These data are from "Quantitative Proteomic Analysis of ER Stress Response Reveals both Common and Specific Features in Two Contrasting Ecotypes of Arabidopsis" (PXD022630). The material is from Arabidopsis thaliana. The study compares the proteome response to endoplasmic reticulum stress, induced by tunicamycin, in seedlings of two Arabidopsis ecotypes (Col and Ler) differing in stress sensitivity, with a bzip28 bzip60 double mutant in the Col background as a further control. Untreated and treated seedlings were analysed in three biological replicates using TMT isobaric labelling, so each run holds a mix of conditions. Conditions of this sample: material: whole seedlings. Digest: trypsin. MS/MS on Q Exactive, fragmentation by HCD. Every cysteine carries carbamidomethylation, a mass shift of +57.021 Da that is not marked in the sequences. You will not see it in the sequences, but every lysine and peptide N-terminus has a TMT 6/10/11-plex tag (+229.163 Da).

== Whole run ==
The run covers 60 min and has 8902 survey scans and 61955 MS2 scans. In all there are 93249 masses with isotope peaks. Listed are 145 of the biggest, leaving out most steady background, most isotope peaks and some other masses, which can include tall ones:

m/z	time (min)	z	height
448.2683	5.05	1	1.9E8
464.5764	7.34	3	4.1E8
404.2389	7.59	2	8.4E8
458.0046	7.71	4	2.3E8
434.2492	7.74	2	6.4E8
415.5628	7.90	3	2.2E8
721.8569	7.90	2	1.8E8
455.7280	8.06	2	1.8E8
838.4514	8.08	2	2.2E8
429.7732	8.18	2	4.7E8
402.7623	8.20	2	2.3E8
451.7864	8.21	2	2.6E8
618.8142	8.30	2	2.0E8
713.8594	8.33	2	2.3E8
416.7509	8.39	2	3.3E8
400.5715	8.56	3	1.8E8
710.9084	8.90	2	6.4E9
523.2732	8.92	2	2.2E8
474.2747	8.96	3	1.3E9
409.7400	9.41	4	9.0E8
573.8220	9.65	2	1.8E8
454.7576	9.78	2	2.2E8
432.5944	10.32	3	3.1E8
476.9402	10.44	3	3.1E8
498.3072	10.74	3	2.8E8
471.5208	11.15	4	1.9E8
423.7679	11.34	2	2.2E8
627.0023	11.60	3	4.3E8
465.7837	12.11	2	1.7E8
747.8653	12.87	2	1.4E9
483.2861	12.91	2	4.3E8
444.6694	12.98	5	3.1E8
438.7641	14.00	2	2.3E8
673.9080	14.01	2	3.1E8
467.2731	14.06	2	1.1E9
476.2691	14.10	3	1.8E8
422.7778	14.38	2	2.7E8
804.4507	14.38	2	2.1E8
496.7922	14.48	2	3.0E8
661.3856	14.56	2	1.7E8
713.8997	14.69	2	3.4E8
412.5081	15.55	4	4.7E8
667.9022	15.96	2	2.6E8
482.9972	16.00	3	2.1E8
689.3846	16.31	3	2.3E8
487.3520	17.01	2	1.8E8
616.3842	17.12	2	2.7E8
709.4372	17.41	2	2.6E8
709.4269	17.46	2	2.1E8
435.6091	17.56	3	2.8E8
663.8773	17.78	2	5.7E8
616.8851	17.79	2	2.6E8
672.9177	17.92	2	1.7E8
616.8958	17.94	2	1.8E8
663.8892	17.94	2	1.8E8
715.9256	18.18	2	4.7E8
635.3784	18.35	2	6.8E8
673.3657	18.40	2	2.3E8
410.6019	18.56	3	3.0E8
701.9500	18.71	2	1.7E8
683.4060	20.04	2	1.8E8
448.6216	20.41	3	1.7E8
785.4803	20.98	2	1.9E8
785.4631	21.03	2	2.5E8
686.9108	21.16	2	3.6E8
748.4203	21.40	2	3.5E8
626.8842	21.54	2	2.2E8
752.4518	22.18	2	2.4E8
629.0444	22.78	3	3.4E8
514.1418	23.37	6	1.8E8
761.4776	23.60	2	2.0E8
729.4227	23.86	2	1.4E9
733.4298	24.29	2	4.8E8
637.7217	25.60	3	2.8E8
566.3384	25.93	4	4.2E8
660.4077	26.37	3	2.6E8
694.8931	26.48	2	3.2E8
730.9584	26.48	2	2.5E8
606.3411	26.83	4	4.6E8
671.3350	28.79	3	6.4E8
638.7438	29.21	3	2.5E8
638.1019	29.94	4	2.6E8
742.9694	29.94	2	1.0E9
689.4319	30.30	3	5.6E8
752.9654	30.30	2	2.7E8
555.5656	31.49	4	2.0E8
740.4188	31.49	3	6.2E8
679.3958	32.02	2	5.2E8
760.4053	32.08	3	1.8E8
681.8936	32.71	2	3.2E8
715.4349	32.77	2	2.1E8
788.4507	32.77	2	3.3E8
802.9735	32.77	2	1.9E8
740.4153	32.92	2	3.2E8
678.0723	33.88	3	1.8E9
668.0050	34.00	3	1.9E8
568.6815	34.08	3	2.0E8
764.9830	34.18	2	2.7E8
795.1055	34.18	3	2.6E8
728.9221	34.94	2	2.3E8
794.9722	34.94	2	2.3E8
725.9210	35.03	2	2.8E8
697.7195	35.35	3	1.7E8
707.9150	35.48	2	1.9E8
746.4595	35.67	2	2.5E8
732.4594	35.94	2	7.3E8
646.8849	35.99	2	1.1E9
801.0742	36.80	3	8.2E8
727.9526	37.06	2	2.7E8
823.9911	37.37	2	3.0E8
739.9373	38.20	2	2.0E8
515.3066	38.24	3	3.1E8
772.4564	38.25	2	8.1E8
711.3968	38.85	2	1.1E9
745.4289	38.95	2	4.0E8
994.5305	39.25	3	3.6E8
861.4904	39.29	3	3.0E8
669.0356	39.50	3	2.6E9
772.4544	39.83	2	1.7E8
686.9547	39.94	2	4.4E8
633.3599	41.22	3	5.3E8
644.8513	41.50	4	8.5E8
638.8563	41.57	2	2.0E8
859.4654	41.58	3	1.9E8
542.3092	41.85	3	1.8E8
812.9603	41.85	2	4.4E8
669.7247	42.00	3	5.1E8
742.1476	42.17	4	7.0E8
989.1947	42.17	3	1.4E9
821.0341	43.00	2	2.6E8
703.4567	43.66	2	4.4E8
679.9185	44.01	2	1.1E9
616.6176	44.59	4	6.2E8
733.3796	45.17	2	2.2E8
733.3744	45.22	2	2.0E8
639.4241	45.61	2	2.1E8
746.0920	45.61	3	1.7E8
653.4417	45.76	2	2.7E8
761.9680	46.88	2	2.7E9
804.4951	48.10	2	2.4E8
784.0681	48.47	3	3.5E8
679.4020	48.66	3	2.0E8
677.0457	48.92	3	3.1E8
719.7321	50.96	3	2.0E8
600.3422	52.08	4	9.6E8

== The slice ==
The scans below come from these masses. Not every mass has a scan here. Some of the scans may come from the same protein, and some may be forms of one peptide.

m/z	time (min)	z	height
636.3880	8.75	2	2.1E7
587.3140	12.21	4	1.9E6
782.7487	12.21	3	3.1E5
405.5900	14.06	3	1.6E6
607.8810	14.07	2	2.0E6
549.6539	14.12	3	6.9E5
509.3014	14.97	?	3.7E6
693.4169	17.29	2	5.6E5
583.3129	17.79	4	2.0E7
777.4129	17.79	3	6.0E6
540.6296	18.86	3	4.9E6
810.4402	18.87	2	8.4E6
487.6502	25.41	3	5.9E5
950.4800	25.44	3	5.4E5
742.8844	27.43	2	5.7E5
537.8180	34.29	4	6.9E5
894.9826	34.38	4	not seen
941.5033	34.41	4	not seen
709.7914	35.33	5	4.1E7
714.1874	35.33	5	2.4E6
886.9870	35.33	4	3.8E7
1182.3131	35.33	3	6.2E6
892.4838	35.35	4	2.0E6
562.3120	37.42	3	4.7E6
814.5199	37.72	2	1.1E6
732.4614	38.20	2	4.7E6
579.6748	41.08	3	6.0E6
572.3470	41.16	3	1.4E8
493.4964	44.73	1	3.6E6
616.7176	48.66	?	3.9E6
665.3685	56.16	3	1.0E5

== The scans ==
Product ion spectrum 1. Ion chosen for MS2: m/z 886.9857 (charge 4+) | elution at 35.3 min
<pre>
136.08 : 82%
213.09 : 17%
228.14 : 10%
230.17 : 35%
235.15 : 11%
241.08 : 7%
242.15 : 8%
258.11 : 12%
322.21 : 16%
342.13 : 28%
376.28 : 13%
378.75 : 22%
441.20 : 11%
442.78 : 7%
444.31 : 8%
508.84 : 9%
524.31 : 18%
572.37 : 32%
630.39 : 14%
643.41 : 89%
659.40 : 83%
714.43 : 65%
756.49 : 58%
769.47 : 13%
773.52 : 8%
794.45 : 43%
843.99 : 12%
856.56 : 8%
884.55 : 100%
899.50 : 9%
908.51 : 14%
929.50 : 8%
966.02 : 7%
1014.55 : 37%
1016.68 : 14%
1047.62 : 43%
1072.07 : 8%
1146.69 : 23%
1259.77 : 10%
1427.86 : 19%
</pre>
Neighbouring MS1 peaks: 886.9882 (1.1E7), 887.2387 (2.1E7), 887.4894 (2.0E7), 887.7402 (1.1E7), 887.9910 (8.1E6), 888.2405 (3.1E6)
Suggested sequence: TLQALQYVQENPDEVCPAGWKPGEK [0.99]
From: 2-Cys peroxiredoxin BAS1-like, chloroplastic (At5g06290, Q9C5R8)
Peak annotations: 136.08 imm. Y, 213.09 int. PD, 228.14 int. VQ, 230.17 tag ion, 242.15 int. LQ, 258.11 int. QE, 342.13 int. PDE, 376.28 y1, 441.20 int. PDEV, 444.31 b2, 508.84 y5++, 572.37 b3, 630.39 y7++, 643.41 b4, 659.40 y4, 714.43 y9++, 756.49 b5, 769.47 int. PAGWK, 794.45 y10++, 843.99 y11++, 856.56 a6, 884.55 b6, 899.50 y12-H2O++, 908.51 y12++, 966.02 y13++, 1014.55 y14++, 1047.62 b7, 1146.69 b8, 1259.77 y7, 1427.86 y9

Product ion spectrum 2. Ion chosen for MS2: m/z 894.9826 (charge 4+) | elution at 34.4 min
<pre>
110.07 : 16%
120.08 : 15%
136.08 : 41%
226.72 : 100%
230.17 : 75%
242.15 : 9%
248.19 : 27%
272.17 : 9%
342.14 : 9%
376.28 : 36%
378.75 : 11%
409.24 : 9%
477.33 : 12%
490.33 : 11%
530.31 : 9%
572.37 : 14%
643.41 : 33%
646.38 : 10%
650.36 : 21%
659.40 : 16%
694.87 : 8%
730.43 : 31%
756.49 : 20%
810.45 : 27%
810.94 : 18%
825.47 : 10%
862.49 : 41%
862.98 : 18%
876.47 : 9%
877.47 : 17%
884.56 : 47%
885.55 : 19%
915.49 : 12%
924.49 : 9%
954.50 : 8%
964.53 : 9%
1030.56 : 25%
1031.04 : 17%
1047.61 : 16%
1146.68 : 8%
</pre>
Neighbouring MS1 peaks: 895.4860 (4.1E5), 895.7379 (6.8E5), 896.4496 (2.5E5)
Compared with scan 1, the neutral mass is about 31.99 Da heavier. Recurring here: scan 1's b3, b4, b5, b6, b7, b8, y1 and y4. Shifted by that mass, divided by the ion's charge: scan 1's y7++ to 646.38, y9++ to 730.43, y10++ to 810.45, y12++ to 924.49, y14++ to 1030.56.
Suggested sequence: TLQALQYVQENPDEVCPAGW[Dioxidation]KPGEK [0.85] or anything else [0.15]
From: 2-Cys peroxiredoxin BAS1-like, chloroplastic (At5g06290, Q9C5R8)
Peak annotations: 136.08 imm. Y, 230.17 tag ion, 242.15 int. LQ, 342.14 int. PDE, 376.28 y1, 572.37 b3, 643.41 b4, 646.38 y7++, 659.40 y4, 730.43 y9++, 756.49 b5, 810.45 y10++, 810.94 y10++ isotope, 884.56 b6, 885.55 b6 isotope, 915.49 y12-H2O++, 924.49 y12++, 1030.56 y14++, 1031.04 y14++ isotope, 1047.61 b7, 1146.68 b8

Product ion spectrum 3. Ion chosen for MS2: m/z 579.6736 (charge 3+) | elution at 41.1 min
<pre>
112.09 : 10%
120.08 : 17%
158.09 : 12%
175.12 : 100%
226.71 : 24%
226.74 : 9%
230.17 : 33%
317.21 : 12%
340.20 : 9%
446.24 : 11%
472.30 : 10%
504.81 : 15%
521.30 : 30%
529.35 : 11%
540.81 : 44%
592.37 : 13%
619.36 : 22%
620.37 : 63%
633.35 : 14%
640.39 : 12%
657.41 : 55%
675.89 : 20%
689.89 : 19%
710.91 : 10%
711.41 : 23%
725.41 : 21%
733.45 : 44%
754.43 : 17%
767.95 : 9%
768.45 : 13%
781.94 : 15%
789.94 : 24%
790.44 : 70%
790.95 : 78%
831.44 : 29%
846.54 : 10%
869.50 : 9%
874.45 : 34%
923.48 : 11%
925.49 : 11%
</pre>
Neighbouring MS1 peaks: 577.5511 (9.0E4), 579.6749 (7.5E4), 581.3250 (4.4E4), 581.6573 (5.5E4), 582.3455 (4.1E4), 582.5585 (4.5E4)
Suggested sequence: SFGVLIPDQGIALR and a sodium ion in place of a proton (+21.982 Da), position not fixed by the fragments [0.90]
From: 2-Cys peroxiredoxin BAS1-like, chloroplastic (At5g06290, Q9C5R8)
Peak annotations: 112.09 imm. R-NH3, 120.08 imm. F, 158.09 y1-NH3, 175.12 y1, 230.17 tag ion, 317.21 b1, 446.24 y8++, 521.30 b3, 529.35 y5, 592.37 a4, 620.37 b4, 640.39 y6-NH3, 657.41 y6, 710.91 y13++, 733.45 b5, 846.54 b6, 874.45 y8-NH3

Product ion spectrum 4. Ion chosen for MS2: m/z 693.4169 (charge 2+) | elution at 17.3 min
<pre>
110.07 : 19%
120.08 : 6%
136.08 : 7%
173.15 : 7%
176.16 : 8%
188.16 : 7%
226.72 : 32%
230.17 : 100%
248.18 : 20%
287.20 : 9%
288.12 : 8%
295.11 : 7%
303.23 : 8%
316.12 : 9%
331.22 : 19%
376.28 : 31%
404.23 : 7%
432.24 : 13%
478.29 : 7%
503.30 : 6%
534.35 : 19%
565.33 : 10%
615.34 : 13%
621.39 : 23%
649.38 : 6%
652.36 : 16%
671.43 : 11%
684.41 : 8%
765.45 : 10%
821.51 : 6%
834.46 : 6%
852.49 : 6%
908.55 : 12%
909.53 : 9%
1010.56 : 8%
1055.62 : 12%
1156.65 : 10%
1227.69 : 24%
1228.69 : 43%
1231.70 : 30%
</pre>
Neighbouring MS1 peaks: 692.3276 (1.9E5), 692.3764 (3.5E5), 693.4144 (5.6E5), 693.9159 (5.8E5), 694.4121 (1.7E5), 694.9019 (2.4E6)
Suggested sequence: TFSSISGTK [0.99]
From: Prohibitin-3, mitochondrial (PHB3, O04331)
Peak annotations: 120.08 imm. F, 230.17 tag ion, 303.23 a1, 331.22 b1, 376.28 y1, 478.29 b2, 534.35 y3, 565.33 b3, 621.39 y4, 652.36 b4, 684.41 precursor-H2O++, 765.45 b5, 821.51 y6, 834.46 b6-H2O, 852.49 b6, 908.55 y7, 1010.56 b8, 1055.62 y8

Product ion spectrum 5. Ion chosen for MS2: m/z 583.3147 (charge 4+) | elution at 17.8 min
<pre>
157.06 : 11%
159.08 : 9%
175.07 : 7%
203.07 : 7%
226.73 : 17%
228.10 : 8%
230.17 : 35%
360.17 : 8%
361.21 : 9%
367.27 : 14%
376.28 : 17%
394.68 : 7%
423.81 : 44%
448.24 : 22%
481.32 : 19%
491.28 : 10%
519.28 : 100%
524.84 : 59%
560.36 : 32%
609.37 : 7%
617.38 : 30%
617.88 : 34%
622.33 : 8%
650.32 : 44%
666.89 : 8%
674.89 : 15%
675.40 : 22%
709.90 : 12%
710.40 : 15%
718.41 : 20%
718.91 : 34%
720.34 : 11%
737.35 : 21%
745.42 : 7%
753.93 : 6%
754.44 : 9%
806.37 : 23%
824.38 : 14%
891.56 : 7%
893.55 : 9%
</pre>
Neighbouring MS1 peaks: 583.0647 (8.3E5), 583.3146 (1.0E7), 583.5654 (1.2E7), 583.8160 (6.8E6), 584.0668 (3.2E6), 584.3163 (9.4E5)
Suggested sequence: MSAMSSASDNASDLKK [0.90]
From: ATP synthase gamma chain 1, chloroplastic (ATPC1, Q01908)
Peak annotations: 157.06 int. SS-H2O, 159.08 int. SA, 175.07 int. SS, 203.07 int. SD, 230.17 tag ion, 361.21 b1, 367.27 y2++, 376.28 y1, 423.81 y3++, 448.24 b2, 481.32 y4++, 491.28 a3, 519.28 b3, 524.84 y5++, 560.36 y6++, 617.38 y7++, 617.88 y7++ isotope, 622.33 a4, 650.32 b4, 674.89 y8++, 675.40 y8++ isotope, 709.90 y9-NH3++, 710.40 y9-NH3++ isotope, 718.41 y9++, 718.91 y9++ isotope, 737.35 b5, 745.42 y10-NH3++, 753.93 y10++, 754.44 y10++ isotope, 806.37 b6-H2O, 824.38 b6

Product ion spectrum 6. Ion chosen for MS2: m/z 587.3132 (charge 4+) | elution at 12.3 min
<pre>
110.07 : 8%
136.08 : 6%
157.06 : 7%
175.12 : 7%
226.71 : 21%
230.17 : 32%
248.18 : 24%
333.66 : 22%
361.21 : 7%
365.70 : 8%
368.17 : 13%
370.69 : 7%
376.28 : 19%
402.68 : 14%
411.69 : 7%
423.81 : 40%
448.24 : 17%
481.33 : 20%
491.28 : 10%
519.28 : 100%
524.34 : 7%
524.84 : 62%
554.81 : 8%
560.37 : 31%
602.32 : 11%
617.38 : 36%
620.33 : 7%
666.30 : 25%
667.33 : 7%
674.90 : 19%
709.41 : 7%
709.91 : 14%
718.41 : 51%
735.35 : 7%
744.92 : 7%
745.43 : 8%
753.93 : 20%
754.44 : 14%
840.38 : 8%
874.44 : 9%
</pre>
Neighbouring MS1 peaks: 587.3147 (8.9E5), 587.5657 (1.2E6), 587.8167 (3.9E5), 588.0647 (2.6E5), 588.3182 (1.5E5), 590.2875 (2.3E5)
Relative to scan 5, the neutral mass is about 15.99 Da heavier. Recurring here: scan 5's y3++, y4++, y5++, y6++, y7++, y8++, y9++ and y10++. Shifted by that mass: scan 5's b6 to 840.38.
Suggested sequence: MSAM[Oxidation]SSASDNASDLKK [0.90]
From: ATP synthase gamma chain 1, chloroplastic (ATPC1, Q01908)
Peak annotations: 230.17 tag ion, 361.21 b1, 376.28 y1, 423.81 y3++, 448.24 b2, 481.33 y4++, 491.28 a3, 519.28 b3, 524.84 y5++, 560.37 y6++, 602.32 b4-CH4SO, 617.38 y7++, 674.90 y8++, 709.41 y9-H2O++, 718.41 y9++, 744.92 y10-H2O++, 745.43 y10-H2O++ isotope, 753.93 y10++, 754.44 y10++ isotope, 840.38 b6

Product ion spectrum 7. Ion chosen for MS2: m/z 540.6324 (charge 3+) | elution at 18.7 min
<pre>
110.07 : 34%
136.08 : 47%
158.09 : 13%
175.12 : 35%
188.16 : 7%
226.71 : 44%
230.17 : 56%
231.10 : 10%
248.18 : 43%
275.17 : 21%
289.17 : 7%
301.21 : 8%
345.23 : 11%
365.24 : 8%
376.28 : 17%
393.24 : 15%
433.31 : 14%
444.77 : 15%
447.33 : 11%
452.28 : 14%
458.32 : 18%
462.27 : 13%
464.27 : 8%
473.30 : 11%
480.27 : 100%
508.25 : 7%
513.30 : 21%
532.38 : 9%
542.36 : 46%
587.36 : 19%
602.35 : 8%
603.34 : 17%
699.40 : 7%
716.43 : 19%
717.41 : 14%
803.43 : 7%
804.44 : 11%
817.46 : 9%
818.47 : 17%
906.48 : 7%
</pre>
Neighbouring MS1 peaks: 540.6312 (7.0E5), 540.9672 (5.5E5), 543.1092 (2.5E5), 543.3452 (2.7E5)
Suggested sequence: YSPPETEEIAVR [0.99]
From: Adenylate kinase 2, chloroplastic (At5g47840, Q9FIJ7)
Peak annotations: 136.08 imm. Y, 158.09 y1-NH3, 175.12 y1, 230.17 tag ion, 345.23 y3, 365.24 a1, 393.24 b1, 452.28 a2, 458.32 y4, 462.27 b2-H2O, 480.27 b2, 587.36 y5, 803.43 b5, 817.46 y7

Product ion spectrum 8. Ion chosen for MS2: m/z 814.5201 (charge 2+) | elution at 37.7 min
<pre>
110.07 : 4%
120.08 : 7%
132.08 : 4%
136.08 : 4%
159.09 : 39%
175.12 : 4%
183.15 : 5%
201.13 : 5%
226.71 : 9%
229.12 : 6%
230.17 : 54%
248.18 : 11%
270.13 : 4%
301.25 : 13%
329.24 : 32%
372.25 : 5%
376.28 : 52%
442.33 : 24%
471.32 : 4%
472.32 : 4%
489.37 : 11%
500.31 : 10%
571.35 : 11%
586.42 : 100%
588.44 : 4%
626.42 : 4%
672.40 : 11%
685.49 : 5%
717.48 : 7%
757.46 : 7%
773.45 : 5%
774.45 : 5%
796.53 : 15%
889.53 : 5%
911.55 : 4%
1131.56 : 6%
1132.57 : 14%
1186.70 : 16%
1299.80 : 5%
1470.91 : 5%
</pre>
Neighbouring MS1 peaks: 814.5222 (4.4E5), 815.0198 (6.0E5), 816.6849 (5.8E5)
Suggested sequence: VLPSIGN[Deamidated]EVLK [0.99]
From: Prohibitin-3, mitochondrial (PHB3, O04331) (or a close relative)
Peak annotations: 230.17 tag ion, 301.25 a1, 329.24 b1, 376.28 y1, 442.33 b2, 489.37 y2, 588.44 y3, 626.42 b4, 717.48 y4, 796.53 b6, 889.53 y6, 911.55 b7, 1186.70 y9, 1299.80 y10

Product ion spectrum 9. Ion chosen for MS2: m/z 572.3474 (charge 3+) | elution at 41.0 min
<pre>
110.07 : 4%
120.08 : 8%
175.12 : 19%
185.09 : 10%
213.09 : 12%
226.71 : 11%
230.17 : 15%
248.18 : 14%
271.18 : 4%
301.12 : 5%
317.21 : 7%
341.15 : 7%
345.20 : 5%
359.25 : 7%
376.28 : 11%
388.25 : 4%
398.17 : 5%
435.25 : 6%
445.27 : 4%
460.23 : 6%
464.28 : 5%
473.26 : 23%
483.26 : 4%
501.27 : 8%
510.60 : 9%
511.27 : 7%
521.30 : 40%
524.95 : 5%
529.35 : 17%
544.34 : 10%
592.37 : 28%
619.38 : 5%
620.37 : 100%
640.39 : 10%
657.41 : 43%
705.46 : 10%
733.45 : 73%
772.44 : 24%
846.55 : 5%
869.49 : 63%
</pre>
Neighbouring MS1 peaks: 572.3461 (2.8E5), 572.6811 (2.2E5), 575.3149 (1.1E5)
Against scan 3, the neutral mass is about 21.98 Da lighter. Shared peaks include scan 3's b1, b3, b4, b5, y1, y5 and y6. Shifted by that mass, divided by the ion's charge: that scan's y8++ to 435.25.
Suggested sequence: SFGVLIPDQGIALR [0.99]
From: 2-Cys peroxiredoxin BAS1-like, chloroplastic (At5g06290, Q9C5R8)
Peak annotations: 120.08 imm. F, 175.12 y1, 185.09 int. PD-CO, 213.09 int. PD, 230.17 tag ion, 271.18 y2-NH3, 301.12 int. DQG, 317.21 b1, 341.15 int. PDQ, 359.25 y3, 398.17 int. PDQG, 435.25 y8++, 464.28 b2, 521.30 b3, 529.35 y5, 592.37 a4, 620.37 b4, 640.39 y6-NH3, 657.41 y6, 705.46 a5, 733.45 b5, 772.44 y7, 869.49 y8

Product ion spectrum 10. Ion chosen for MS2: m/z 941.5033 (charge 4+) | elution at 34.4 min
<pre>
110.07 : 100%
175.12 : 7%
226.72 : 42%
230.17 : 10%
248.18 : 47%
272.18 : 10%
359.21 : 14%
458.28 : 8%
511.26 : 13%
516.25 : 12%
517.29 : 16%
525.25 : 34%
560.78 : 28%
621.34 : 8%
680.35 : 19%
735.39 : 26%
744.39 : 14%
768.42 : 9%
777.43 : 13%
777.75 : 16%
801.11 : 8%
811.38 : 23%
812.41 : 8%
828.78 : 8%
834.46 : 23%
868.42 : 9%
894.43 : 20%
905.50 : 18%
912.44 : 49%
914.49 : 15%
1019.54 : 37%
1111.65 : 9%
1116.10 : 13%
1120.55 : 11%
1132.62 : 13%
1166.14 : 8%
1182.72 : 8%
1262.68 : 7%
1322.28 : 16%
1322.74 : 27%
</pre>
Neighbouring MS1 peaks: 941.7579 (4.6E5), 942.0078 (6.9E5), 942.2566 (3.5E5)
Suggested sequence: unassigned

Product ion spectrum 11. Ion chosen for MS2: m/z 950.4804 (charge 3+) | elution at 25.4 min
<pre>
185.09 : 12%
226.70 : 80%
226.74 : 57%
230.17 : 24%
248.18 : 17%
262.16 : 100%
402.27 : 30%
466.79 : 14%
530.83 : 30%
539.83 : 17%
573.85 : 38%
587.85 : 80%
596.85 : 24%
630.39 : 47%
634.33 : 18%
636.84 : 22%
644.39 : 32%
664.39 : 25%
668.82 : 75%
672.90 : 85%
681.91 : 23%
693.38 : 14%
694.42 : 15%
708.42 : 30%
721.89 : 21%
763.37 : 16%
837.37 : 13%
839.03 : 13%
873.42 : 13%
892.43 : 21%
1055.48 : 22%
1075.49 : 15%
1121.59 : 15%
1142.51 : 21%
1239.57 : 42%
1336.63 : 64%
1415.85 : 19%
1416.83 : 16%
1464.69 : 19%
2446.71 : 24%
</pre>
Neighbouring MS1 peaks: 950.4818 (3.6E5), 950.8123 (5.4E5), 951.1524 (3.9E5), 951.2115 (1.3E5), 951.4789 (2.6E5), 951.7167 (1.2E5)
Suggested sequence: KFS[Phospho]EQNIGAPPSYEEAVSDSR [0.98]
From: Clathrin interactor EPSIN 2 (EPSIN2, Q67YI9)
Peak annotations: 185.09 int. PS, 230.17 tag ion, 262.16 y2, 402.27 b3-H3PO4++, 466.79 b4-H3PO4++, 530.83 b5-H3PO4++, 587.85 b6-H3PO4++, 634.33 y6, 636.84 b6++, 644.39 b7-H3PO4++, 668.82 y12++, 672.90 b8-H3PO4++, 693.38 b7++, 708.42 b9-H3PO4++, 721.89 b8++, 763.37 y7, 1055.48 y9, 1142.51 y10, 1239.57 y11, 1336.63 y12, 1415.85 b9-H3PO4, 1416.83 b9-H3PO4 isotope, 1464.69 y14

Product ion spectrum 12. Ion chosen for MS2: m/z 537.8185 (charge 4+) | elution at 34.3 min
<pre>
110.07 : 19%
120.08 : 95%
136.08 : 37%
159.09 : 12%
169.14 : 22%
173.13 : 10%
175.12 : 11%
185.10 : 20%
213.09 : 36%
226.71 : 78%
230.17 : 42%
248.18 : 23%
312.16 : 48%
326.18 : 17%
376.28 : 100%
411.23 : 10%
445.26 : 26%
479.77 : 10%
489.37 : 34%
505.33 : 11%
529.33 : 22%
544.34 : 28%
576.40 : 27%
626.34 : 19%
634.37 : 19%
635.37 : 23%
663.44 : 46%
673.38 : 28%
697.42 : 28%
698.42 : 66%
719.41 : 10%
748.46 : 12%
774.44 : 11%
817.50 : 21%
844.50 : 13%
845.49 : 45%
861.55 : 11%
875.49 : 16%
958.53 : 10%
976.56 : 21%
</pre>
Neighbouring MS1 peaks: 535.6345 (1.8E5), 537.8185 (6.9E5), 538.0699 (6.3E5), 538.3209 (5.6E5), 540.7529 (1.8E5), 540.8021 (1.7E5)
Suggested sequence: QSVETTTPVDVVSSLK [0.99]
From: Zeaxanthin epoxidase, chloroplastic (ZEP, Q9FGC7)
Peak annotations: 230.17 tag ion, 312.16 int. PVD, 376.28 y1, 411.23 int. PVDV, 445.26 b2, 489.37 y2, 529.33 y8-H2O++, 544.34 b3, 576.40 y3, 663.44 y4, 673.38 b4, 774.44 b5, 861.55 y6, 875.49 b6, 958.53 b7-H2O

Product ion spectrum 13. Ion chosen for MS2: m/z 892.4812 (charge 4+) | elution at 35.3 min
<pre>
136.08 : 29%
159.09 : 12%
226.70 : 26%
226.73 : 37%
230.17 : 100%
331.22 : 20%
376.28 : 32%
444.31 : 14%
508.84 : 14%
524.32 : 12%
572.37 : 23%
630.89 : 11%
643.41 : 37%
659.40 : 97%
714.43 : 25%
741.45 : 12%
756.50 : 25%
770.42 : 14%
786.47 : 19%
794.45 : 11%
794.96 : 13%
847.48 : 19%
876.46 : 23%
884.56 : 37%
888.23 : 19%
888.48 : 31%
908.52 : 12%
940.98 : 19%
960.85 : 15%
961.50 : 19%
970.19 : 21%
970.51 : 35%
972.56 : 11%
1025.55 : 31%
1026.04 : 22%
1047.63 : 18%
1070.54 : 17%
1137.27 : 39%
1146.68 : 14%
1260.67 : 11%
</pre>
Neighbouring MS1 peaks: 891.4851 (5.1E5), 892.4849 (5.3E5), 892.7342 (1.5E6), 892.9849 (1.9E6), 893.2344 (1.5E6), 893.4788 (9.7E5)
Compared with scan 1, the neutral mass is about 21.98 Da heavier. The peaks in common include that scan's b7, b8, y1, y4, y5++, y9++, y10++ and y12++.
Suggested sequence: TLQALQYVQENPDEVCPAGWKPGEK with a sodium ion in place of a proton (+21.982 Da) (unlocalised) [0.90]
From: 2-Cys peroxiredoxin BAS1-like, chloroplastic (At5g06290, Q9C5R8)
Peak annotations: 136.08 imm. Y, 159.09 imm. W, 230.17 tag ion, 331.22 b1, 376.28 y1, 444.31 b2, 508.84 y5++, 572.37 b3, 643.41 b4, 659.40 y4, 714.43 y9++, 756.50 b5, 794.45 y10++, 794.96 y10++ isotope, 884.56 b6, 888.23 precursor-NH3++++, 888.48 precursor-NH3++++ isotope, 908.52 y12++, 1047.63 b7, 1146.68 b8, 1260.67 y18++

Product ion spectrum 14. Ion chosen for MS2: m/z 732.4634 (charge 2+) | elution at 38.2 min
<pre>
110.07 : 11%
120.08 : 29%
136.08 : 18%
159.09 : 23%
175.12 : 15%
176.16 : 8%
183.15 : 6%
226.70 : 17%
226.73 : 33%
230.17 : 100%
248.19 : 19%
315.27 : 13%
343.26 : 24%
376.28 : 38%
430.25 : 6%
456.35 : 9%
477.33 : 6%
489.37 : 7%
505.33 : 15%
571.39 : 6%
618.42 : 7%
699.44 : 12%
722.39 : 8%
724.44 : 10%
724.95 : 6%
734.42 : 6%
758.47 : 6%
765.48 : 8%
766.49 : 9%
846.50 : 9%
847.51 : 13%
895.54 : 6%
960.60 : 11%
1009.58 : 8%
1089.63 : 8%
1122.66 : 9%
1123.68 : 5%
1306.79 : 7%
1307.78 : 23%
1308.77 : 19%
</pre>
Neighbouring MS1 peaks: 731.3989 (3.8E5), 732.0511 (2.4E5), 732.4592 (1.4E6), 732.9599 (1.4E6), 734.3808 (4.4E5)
Suggested sequence: LLNEFIEK [0.90] or ILNEFIEK [0.10]
From: Cryptochrome-2 (CRY2, Q96524)
Peak annotations for the leading candidate: 120.08 imm. F, 230.17 tag ion, 315.27 a1, 343.26 b1, 376.28 y1, 456.35 b2, 505.33 y2, 618.42 y3, 699.44 b4, 765.48 y4, 846.50 b5

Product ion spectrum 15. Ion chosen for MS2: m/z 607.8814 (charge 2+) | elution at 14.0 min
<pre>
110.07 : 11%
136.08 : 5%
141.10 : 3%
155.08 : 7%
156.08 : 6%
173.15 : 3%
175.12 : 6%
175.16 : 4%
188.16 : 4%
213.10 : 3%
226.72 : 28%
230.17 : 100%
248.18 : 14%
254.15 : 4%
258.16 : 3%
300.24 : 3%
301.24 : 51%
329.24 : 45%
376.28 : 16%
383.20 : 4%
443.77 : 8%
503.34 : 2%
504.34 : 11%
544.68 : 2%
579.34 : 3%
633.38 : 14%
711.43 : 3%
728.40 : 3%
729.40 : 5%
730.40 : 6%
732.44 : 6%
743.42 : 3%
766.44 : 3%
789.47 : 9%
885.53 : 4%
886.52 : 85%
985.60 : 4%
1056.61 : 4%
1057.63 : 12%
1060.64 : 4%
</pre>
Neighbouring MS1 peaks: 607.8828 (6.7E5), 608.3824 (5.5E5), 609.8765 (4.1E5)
Suggested sequence: VPGVEQK [0.90]
From: Clathrin interactor EPSIN 2 (EPSIN2, Q67YI9)
Peak annotations: 155.08 int. PG, 230.17 tag ion, 254.15 int. PGV, 301.24 a1, 329.24 b1, 376.28 y1, 443.77 y6++, 504.34 y2, 633.38 y3, 711.43 b5, 789.47 y5, 886.52 y6

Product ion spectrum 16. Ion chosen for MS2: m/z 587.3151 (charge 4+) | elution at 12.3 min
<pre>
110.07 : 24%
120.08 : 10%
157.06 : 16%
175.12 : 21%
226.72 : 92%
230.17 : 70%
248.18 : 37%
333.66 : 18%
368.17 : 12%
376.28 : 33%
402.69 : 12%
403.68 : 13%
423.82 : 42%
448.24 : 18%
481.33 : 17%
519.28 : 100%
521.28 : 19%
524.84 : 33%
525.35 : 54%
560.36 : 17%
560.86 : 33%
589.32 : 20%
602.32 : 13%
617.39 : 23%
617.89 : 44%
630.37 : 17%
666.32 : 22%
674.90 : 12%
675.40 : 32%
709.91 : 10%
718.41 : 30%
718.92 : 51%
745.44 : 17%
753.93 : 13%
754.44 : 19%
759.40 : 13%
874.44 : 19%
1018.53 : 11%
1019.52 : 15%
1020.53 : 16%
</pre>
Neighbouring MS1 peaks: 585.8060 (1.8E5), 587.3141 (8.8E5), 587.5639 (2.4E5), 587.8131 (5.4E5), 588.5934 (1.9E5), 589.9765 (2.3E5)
The same precursor as scan 6 and at about the same time. Shared peaks include scan 6's y3++, y4++, y5++, y6++, y7++, y8++, y9++ and y10++.
Suggested sequence: MSAM[Oxidation]SSASDNASDLKK [0.98]
From: ATP synthase gamma chain 1, chloroplastic (ATPC1, Q01908)
Peak annotations: 230.17 tag ion, 376.28 y1, 423.82 y3++, 448.24 b2, 481.33 y4++, 519.28 b3, 524.84 y5++, 560.36 y6++, 602.32 b4-CH4SO, 617.39 y7++, 666.32 b4, 674.90 y8++, 709.91 y9-NH3++, 718.41 y9++, 718.92 y9++ isotope, 745.44 y10-NH3++, 753.93 y10++, 754.44 y10++ isotope

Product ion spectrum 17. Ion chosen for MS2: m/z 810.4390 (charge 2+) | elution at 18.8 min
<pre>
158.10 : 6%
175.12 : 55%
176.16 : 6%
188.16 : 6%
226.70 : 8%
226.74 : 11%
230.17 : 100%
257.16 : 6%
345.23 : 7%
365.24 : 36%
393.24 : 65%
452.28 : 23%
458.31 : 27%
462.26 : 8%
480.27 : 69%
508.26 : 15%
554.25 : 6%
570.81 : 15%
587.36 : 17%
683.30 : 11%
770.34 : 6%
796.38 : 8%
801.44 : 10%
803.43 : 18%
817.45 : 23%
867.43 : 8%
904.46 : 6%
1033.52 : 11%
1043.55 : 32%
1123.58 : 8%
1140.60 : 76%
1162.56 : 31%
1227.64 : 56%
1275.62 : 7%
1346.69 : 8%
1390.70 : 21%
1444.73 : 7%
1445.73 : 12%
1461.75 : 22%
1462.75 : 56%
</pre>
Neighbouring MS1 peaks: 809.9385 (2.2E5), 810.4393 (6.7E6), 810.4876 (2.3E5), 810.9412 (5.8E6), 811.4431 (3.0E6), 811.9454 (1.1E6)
Same neutral mass as scan 7, in a different charge state and at about the same time. Recurring here: that scan's b1, b2, b5, y1, y3, y4, y5 and y7.
Suggested sequence: YSPPETEEIAVR [0.99]
From: Adenylate kinase 2, chloroplastic (At5g47840, Q9FIJ7)
Peak annotations: 158.10 y1-NH3, 175.12 y1, 230.17 tag ion, 257.16 y2-NH3, 345.23 y3, 365.24 a1, 393.24 b1, 452.28 a2, 458.31 y4, 462.26 b2-H2O, 480.27 b2, 554.25 int. PPETE, 570.81 y10++, 587.36 y5, 683.30 int. PPETEE, 801.44 precursor-H2O++, 803.43 b5, 817.45 y7, 1033.52 b7, 1043.55 y9, 1123.58 y10-NH3, 1140.60 y10, 1162.56 b8, 1227.64 y11, 1346.69 b10

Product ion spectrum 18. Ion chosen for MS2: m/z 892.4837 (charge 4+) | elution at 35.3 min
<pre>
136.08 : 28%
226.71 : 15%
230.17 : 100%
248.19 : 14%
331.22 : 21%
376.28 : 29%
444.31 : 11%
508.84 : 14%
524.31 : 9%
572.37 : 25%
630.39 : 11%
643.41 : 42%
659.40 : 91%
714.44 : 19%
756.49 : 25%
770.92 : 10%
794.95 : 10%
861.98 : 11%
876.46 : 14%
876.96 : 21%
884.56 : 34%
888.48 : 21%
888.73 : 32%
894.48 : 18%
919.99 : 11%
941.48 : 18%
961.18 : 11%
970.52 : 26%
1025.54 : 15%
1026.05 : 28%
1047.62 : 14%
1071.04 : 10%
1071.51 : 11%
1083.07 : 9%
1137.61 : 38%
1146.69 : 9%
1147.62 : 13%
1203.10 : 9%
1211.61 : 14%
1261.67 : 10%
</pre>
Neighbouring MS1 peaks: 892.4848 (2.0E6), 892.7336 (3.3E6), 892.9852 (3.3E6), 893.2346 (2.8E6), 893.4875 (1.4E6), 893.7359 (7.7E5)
The same precursor as scan 13 and at about the same time. A modification may sit on another residue here, which would move the fragments between the two sites. Shared peaks include scan 13's b5, b6, b7, b8, y1, y4, y5++ and y9++.
Suggested sequence: TLQALQYVQENPDEVCPAGWKPGEK plus a sodium ion in place of a proton (+21.982 Da), site not determined [0.90]
From: 2-Cys peroxiredoxin BAS1-like, chloroplastic (At5g06290, Q9C5R8)
Peak annotations: 136.08 imm. Y, 230.17 tag ion, 331.22 b1, 376.28 y1, 444.31 b2, 508.84 y5++, 572.37 b3, 630.39 y7++, 643.41 b4, 659.40 y4, 714.44 y9++, 756.49 b5, 884.56 b6, 1025.54 y14++, 1026.05 y14++ isotope, 1047.62 b7, 1146.69 b8

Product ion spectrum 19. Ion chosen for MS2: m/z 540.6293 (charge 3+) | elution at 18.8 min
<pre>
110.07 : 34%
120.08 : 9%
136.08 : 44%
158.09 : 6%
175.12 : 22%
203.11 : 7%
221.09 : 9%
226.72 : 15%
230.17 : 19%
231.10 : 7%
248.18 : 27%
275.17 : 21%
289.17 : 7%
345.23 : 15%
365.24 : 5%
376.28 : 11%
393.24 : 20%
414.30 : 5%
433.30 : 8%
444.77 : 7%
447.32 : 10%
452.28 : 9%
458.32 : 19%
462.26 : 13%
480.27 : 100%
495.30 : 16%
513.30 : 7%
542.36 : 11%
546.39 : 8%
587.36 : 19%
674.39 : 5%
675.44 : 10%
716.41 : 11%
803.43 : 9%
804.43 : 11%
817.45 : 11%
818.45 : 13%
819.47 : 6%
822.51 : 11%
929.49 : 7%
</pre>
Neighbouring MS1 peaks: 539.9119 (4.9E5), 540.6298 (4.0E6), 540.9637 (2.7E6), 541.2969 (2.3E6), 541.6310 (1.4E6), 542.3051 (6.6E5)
The same neutral mass as scan 17, at another charge and at about the same time. The peaks in common include that scan's b1, b2, b5, y1, y3, y4, y5 and y7.
Suggested sequence: YSPPETEEIAVR [0.99]
From: Adenylate kinase 2, chloroplastic (At5g47840, Q9FIJ7)
Peak annotations: 136.08 imm. Y, 158.09 y1-NH3, 175.12 y1, 203.11 int. ET-CO, 230.17 tag ion, 231.10 int. ET, 345.23 y3, 365.24 a1, 393.24 b1, 452.28 a2, 458.32 y4, 462.26 b2-H2O, 480.27 b2, 587.36 y5, 716.41 y6, 803.43 b5, 817.45 y7

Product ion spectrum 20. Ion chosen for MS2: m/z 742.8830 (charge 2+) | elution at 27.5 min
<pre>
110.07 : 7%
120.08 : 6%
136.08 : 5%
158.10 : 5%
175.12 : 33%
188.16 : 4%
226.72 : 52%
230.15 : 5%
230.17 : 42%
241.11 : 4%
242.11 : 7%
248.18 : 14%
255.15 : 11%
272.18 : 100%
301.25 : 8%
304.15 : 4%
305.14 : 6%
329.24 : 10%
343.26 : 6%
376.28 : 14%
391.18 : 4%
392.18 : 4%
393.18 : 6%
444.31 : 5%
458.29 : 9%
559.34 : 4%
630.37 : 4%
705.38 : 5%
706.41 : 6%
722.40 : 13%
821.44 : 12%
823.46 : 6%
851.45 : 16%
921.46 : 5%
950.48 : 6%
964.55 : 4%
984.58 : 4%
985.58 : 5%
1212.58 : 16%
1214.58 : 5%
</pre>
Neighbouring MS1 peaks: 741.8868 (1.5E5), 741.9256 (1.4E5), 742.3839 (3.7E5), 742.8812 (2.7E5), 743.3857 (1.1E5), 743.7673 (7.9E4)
Suggested sequence: VETFDEFDPR selected as M+1 [0.99]
From: Clathrin interactor EPSIN 2 (EPSIN2, Q67YI9)
Peak annotations: 120.08 imm. F, 158.10 y1-NH3, 175.12 y1, 230.17 tag ion, 255.15 y2-NH3, 272.18 y2, 301.25 a1, 329.24 b1, 458.29 b2, 559.34 b3, 706.41 b4, 821.44 b5, 950.48 b6, 1212.58 b8

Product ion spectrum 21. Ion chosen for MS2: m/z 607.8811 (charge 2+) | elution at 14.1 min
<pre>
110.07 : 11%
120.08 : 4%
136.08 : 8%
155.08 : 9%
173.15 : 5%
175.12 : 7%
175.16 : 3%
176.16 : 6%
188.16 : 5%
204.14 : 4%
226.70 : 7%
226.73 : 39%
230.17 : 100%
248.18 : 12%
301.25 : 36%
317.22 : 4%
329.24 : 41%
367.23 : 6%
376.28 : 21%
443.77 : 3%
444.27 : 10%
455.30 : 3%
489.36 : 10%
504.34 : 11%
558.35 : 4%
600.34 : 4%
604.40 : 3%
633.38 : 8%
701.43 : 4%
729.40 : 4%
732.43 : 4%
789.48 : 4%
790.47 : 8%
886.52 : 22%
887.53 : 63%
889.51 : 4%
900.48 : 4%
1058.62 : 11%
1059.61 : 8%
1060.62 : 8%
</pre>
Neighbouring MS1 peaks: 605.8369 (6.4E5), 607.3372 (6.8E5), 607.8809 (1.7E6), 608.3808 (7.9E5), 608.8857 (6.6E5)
Same precursor as scan 15 and at about the same time. Shared peaks include scan 15's b1, y1, y2, y3, y5, y6 and y6++.
Suggested sequence: VPGVEQK [0.90]
From: Clathrin interactor EPSIN 2 (EPSIN2, Q67YI9)
Peak annotations: 230.17 tag ion, 301.25 a1, 329.24 b1, 376.28 y1, 443.77 y6++, 504.34 y2, 633.38 y3, 789.48 y5, 886.52 y6

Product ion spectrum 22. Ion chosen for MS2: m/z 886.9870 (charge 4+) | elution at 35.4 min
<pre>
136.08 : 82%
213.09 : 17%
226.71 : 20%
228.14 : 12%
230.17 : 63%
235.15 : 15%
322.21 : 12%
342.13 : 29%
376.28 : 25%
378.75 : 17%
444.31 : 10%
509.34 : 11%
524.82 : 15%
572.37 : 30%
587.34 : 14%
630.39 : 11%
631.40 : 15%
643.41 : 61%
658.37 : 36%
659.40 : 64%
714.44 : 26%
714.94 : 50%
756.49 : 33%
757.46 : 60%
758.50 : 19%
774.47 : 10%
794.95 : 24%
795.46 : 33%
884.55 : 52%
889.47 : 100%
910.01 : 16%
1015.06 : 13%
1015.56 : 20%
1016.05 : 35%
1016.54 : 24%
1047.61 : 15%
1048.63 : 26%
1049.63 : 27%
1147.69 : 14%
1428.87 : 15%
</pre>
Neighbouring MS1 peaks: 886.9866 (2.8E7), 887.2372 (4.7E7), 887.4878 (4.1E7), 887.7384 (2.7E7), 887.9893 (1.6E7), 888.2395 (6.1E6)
The same precursor as scan 1 and at about the same time. The peaks in common include that scan's b4, b5, b6, b7, y1, y4, y7++ and y9++.
Suggested sequence: TLQALQYVQENPDEVCPAGWKPGEK [0.90]
From: 2-Cys peroxiredoxin BAS1-like, chloroplastic (At5g06290, Q9C5R8)
Peak annotations: 136.08 imm. Y, 230.17 tag ion, 342.13 int. PDE, 376.28 y1, 444.31 b2, 572.37 b3, 630.39 y7++, 643.41 b4, 659.40 y4, 714.44 y9++, 756.49 b5, 884.55 b6, 1047.61 b7

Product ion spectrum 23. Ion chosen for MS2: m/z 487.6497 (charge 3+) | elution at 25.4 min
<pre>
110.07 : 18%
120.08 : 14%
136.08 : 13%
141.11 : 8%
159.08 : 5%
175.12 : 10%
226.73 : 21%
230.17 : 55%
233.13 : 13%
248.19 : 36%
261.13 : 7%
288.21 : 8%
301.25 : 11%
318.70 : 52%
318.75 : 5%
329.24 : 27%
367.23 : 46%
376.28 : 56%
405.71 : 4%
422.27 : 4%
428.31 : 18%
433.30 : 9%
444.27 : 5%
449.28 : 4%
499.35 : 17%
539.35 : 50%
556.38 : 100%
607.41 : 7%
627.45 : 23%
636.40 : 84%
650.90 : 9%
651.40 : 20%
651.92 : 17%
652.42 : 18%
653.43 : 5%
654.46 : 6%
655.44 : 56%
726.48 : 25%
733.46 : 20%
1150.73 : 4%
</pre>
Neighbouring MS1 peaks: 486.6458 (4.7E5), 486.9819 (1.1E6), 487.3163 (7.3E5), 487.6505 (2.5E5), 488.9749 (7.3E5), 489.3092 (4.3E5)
Suggested sequence: VVAGVAPPYK selected as M+2 [0.99]
From: Mitochondrial uncoupling protein 5 (PUMP5, Q9SJY5)
Peak annotations: 136.08 imm. Y, 230.17 tag ion, 233.13 int. PY-CO, 261.13 int. PY, 301.25 a1, 318.70 y3++, 329.24 b1, 367.23 y4++, 376.28 y1, 428.31 b2, 499.35 b3, 539.35 y2, 556.38 b4, 627.45 a5, 636.40 y3, 655.44 b5, 726.48 b6, 733.46 y4

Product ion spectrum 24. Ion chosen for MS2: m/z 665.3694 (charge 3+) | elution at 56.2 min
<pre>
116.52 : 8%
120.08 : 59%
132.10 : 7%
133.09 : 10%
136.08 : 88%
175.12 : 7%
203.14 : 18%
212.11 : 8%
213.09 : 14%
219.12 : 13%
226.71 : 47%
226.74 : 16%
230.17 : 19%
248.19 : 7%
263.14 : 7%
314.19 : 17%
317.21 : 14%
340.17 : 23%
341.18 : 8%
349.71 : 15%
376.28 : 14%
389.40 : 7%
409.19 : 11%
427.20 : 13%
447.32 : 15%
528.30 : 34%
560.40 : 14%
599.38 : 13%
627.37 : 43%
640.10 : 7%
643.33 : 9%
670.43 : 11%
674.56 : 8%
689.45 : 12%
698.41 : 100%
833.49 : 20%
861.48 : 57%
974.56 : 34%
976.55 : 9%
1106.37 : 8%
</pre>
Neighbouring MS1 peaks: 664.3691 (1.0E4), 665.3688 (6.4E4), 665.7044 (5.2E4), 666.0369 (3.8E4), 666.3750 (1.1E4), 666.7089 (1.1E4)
Suggested sequence: SPNVAYLPGGQSMLFAL [0.99]
From: Prohibitin-3, mitochondrial (PHB3, O04331)
Peak annotations: 120.08 imm. F, 132.10 y1, 136.08 imm. Y, 203.14 y2, 212.11 int. PN, 219.12 int. FA, 230.17 tag ion, 317.21 b1, 340.17 int. PGGQ, 341.18 int. PGGQ isotope, 427.20 int. PGGQS, 528.30 b3, 599.38 a4, 627.37 b4, 698.41 b5, 861.48 b6, 974.56 b7

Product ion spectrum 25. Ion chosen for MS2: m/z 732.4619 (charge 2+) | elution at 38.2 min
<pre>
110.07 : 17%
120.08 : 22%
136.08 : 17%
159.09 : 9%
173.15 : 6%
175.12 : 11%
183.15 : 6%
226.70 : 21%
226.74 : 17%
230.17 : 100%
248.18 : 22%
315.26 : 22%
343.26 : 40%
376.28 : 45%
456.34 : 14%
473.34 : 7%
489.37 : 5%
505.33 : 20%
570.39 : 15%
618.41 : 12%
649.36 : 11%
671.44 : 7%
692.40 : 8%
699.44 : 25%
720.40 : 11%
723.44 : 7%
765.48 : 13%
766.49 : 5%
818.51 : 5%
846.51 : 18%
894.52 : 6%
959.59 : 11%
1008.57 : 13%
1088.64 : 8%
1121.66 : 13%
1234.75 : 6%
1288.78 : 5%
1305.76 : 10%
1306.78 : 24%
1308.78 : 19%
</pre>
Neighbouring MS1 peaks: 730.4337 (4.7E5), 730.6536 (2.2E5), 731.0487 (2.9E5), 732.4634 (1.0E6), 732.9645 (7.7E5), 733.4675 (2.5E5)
The same precursor as scan 14 and at about the same time. The peaks in common include scan 14's b1, b2, b4, b5, y1, y2, y3 and y4.
Suggested sequence: LLNEFIEK [0.90] or ILNEFIEK [0.10]
From: Cryptochrome-2 (CRY2, Q96524)
Peak annotations for the leading candidate: 120.08 imm. F, 230.17 tag ion, 315.26 a1, 343.26 b1, 376.28 y1, 456.34 b2, 505.33 y2, 570.39 b3, 618.41 y3, 671.44 a4, 699.44 b4, 765.48 y4, 766.49 y4 isotope, 818.51 a5, 846.51 b5, 894.52 y5, 959.59 b6, 1008.57 y6, 1088.64 b7, 1121.66 y7

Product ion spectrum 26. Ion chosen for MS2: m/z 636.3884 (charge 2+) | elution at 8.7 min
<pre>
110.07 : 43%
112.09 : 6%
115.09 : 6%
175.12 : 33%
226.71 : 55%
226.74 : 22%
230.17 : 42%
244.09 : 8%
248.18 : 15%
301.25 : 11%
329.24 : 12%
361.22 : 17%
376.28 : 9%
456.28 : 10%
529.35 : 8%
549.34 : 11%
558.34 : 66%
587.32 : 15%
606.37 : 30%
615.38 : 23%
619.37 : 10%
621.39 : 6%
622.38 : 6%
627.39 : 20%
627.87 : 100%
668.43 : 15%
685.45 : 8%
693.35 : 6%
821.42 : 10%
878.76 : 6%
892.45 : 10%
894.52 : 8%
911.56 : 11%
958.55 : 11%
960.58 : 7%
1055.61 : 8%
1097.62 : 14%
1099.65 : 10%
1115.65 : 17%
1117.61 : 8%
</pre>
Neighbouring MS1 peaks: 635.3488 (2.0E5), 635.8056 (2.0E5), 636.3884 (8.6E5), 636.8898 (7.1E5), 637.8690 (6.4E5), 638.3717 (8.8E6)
Suggested sequence: VLSRPEVSR [0.99]
From: Prohibitin-3, mitochondrial (PHB3, O04331)
Peak annotations: 112.09 imm. R-NH3, 175.12 y1, 230.17 tag ion, 301.25 a1, 329.24 b1, 361.22 y3, 456.28 b6++, 529.35 b3, 549.34 b8++, 587.32 y5, 627.39 precursor-H2O++, 627.87 precursor-NH3++, 668.43 b4-NH3, 685.45 b4, 894.52 b6-NH3, 911.56 b6, 1097.62 b8

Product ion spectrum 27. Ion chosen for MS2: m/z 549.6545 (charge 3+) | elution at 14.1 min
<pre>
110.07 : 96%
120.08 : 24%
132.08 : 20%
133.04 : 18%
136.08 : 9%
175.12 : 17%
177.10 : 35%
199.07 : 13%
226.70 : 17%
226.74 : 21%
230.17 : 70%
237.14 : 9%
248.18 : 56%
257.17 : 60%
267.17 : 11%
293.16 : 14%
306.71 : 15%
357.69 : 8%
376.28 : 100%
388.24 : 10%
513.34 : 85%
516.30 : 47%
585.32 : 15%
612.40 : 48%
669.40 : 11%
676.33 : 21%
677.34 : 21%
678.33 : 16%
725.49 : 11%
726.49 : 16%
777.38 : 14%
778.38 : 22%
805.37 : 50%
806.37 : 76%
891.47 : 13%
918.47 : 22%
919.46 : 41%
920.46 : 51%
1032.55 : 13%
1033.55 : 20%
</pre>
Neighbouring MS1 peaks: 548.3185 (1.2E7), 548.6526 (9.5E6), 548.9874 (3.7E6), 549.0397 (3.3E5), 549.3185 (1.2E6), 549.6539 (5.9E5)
Suggested sequence: GTQCELITHK selected as M+2 [0.99]
From: Adenylate kinase 2, chloroplastic (At5g47840, Q9FIJ7)
Peak annotations: 110.07 imm. H, 133.04 imm. C(cam), 230.17 tag ion, 257.17 y2++, 376.28 y1, 388.24 b2, 513.34 y2, 516.30 b3, 676.33 b4, 677.34 b4 isotope, 678.33 b4 2nd isotope, 777.38 a5, 778.38 a5 isotope, 805.37 b5, 806.37 b5 isotope, 918.47 b6, 919.46 b6 isotope, 920.46 b6 2nd isotope

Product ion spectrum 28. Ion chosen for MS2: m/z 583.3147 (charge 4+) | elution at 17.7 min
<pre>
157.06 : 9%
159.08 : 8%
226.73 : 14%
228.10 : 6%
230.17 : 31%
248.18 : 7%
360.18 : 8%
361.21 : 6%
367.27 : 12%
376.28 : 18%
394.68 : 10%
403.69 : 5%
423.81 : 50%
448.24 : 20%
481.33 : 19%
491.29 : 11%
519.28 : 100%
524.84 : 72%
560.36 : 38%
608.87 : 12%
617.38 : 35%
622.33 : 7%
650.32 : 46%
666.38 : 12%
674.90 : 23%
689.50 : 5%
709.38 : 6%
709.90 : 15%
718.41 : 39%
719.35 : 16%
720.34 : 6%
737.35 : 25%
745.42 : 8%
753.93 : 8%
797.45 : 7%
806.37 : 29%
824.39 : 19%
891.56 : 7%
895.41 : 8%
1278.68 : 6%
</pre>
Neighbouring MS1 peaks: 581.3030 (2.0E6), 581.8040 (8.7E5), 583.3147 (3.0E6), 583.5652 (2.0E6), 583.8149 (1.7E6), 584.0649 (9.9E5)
The same precursor as scan 5 and at about the same time. Shared peaks include that scan's y3++, y4++, y5++, y6++, y7++, y8++, y9++ and y10++.
Suggested sequence: MSAMSSASDNASDLKK [0.90]
From: ATP synthase gamma chain 1, chloroplastic (ATPC1, Q01908)
Peak annotations: 159.08 int. SA, 230.17 tag ion, 361.21 b1, 367.27 y2++, 376.28 y1, 423.81 y3++, 448.24 b2, 481.33 y4++, 491.29 a3, 519.28 b3, 524.84 y5++, 560.36 y6++, 608.87 y7-NH3++, 617.38 y7++, 622.33 a4, 650.32 b4, 666.38 y8-NH3++, 674.90 y8++, 709.90 y9-NH3++, 718.41 y9++, 737.35 b5, 745.42 y10-NH3++, 753.93 y10++, 797.45 y11++, 806.37 b6-H2O, 824.39 b6

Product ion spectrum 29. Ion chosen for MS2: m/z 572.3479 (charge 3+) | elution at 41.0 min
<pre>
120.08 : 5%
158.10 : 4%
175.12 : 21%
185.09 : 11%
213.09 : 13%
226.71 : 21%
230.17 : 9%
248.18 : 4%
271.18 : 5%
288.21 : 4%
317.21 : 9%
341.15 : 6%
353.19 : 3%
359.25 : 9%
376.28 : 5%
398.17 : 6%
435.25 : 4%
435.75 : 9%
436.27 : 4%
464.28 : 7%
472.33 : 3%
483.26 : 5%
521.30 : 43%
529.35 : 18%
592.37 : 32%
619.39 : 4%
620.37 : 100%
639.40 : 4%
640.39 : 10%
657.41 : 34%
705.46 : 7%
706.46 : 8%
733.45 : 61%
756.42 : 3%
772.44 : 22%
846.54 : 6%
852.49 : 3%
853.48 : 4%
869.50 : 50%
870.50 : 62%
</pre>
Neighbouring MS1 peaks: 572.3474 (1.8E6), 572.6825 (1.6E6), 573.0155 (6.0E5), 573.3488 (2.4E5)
Same precursor as scan 9 and at about the same time. Shared peaks include scan 9's b5, y1, y3, y5, y6, y7, y8 and y8++.
Suggested sequence: SFGVLIPDQGIALR [0.99]
From: 2-Cys peroxiredoxin BAS1-like, chloroplastic (At5g06290, Q9C5R8)
Peak annotations: 120.08 imm. F, 158.10 y1-NH3, 175.12 y1, 185.09 int. PD-CO, 213.09 int. PD, 230.17 tag ion, 271.18 y2-NH3, 288.21 y2, 317.21 b1, 341.15 int. PDQ, 359.25 y3, 398.17 int. PDQG, 435.25 y8++, 464.28 b2, 472.33 y4, 521.30 b3, 529.35 y5, 592.37 a4, 620.37 b4, 640.39 y6-NH3, 657.41 y6, 705.46 a5, 733.45 b5, 772.44 y7, 846.54 b6, 869.50 y8

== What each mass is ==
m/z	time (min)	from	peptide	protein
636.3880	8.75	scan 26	VLSRPEVSR	PHB3
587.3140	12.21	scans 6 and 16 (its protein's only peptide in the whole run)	MSAM[Oxidation]SSASDNASDLKK	ATPC1 (rests on one peptide)
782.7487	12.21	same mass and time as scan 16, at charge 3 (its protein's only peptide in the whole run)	MSAM[Oxidation]SSASDNASDLKK	ATPC1 (rests on one peptide)
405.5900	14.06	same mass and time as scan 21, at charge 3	VPGVEQK	EPSIN2
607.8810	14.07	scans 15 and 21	VPGVEQK	EPSIN2
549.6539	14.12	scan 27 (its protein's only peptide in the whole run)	GTQCELITHK selected as M+2	At5g47840 (rests on one peptide)
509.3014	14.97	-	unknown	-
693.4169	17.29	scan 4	TFSSISGTK	PHB3
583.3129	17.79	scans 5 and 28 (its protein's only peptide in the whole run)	MSAMSSASDNASDLKK	ATPC1 (rests on one peptide)
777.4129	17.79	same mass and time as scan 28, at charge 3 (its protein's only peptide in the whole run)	MSAMSSASDNASDLKK	ATPC1 (rests on one peptide)
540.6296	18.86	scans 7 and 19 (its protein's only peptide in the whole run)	YSPPETEEIAVR	At5g47840 (rests on one peptide)
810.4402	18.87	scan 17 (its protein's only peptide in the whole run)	YSPPETEEIAVR	At5g47840 (rests on one peptide)
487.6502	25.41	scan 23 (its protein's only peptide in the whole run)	VVAGVAPPYK selected as M+2	PUMP5 (rests on one peptide)
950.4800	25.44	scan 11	KFS[Phospho]EQNIGAPPSYEEAVSDSR	EPSIN2
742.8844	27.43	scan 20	VETFDEFDPR selected as M+1	EPSIN2
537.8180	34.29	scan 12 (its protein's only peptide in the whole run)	QSVETTTPVDVVSSLK	ZEP (rests on one peptide)
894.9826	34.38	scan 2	TLQALQYVQENPDEVCPAGW[Dioxidation]KPGEK	At5g06290
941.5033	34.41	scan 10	unknown	-
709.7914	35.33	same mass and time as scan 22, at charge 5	TLQALQYVQENPDEVCPAGWKPGEK	At5g06290
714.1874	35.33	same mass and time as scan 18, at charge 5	TLQALQYVQENPDEVCPAGWKPGEK plus a sodium ion in place of a proton (+21.982 Da), site not determined	At5g06290
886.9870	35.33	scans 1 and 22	TLQALQYVQENPDEVCPAGWKPGEK	At5g06290
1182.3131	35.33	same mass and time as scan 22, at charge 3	TLQALQYVQENPDEVCPAGWKPGEK	At5g06290
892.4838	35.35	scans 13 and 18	TLQALQYVQENPDEVCPAGWKPGEK + a sodium ion in place of a proton (+21.982 Da) (site open)	At5g06290
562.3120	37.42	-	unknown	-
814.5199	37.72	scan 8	VLPSIGN[Deamidated]EVLK	PHB3 (or a close relative)
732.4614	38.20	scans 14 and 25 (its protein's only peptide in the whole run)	LLNEFIEK	CRY2 (rests on one peptide)
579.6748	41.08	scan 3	SFGVLIPDQGIALR with a sodium ion in place of a proton (+21.982 Da) (unlocalised)	At5g06290
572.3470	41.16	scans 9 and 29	SFGVLIPDQGIALR	At5g06290
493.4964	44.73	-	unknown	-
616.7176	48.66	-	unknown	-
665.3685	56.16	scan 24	SPNVAYLPGGQSMLFAL	PHB3

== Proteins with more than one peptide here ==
- Scans 1, 2, 3, 9, 13, 18, 22 and 29: 2 peptides of 2-Cys peroxiredoxin BAS1-like, chloroplastic (At5g06290, Q9C5R8). These scans cover residues 189-202 and 233-257 of its 273 residues.
- Scans 4, 8, 24 and 26: 4 peptides of Prohibitin-3, mitochondrial (PHB3, O04331). These scans cover residues 80-88, 99-107, 123-133 and 259-275 of its 277 residues. 1 of the peptides could also come from a close relative.
- Scans 7, 17, 19 and 27: 2 peptides of Adenylate kinase 2, chloroplastic (At5g47840, Q9FIJ7). These scans cover residues 78-87 and 202-213 of its 283 residues.
- Scans 11, 15, 20 and 21: 3 peptides of Clathrin interactor EPSIN 2 (EPSIN2, Q67YI9). These scans cover residues 23-29, 280-300 and 358-367 of its 895 residues.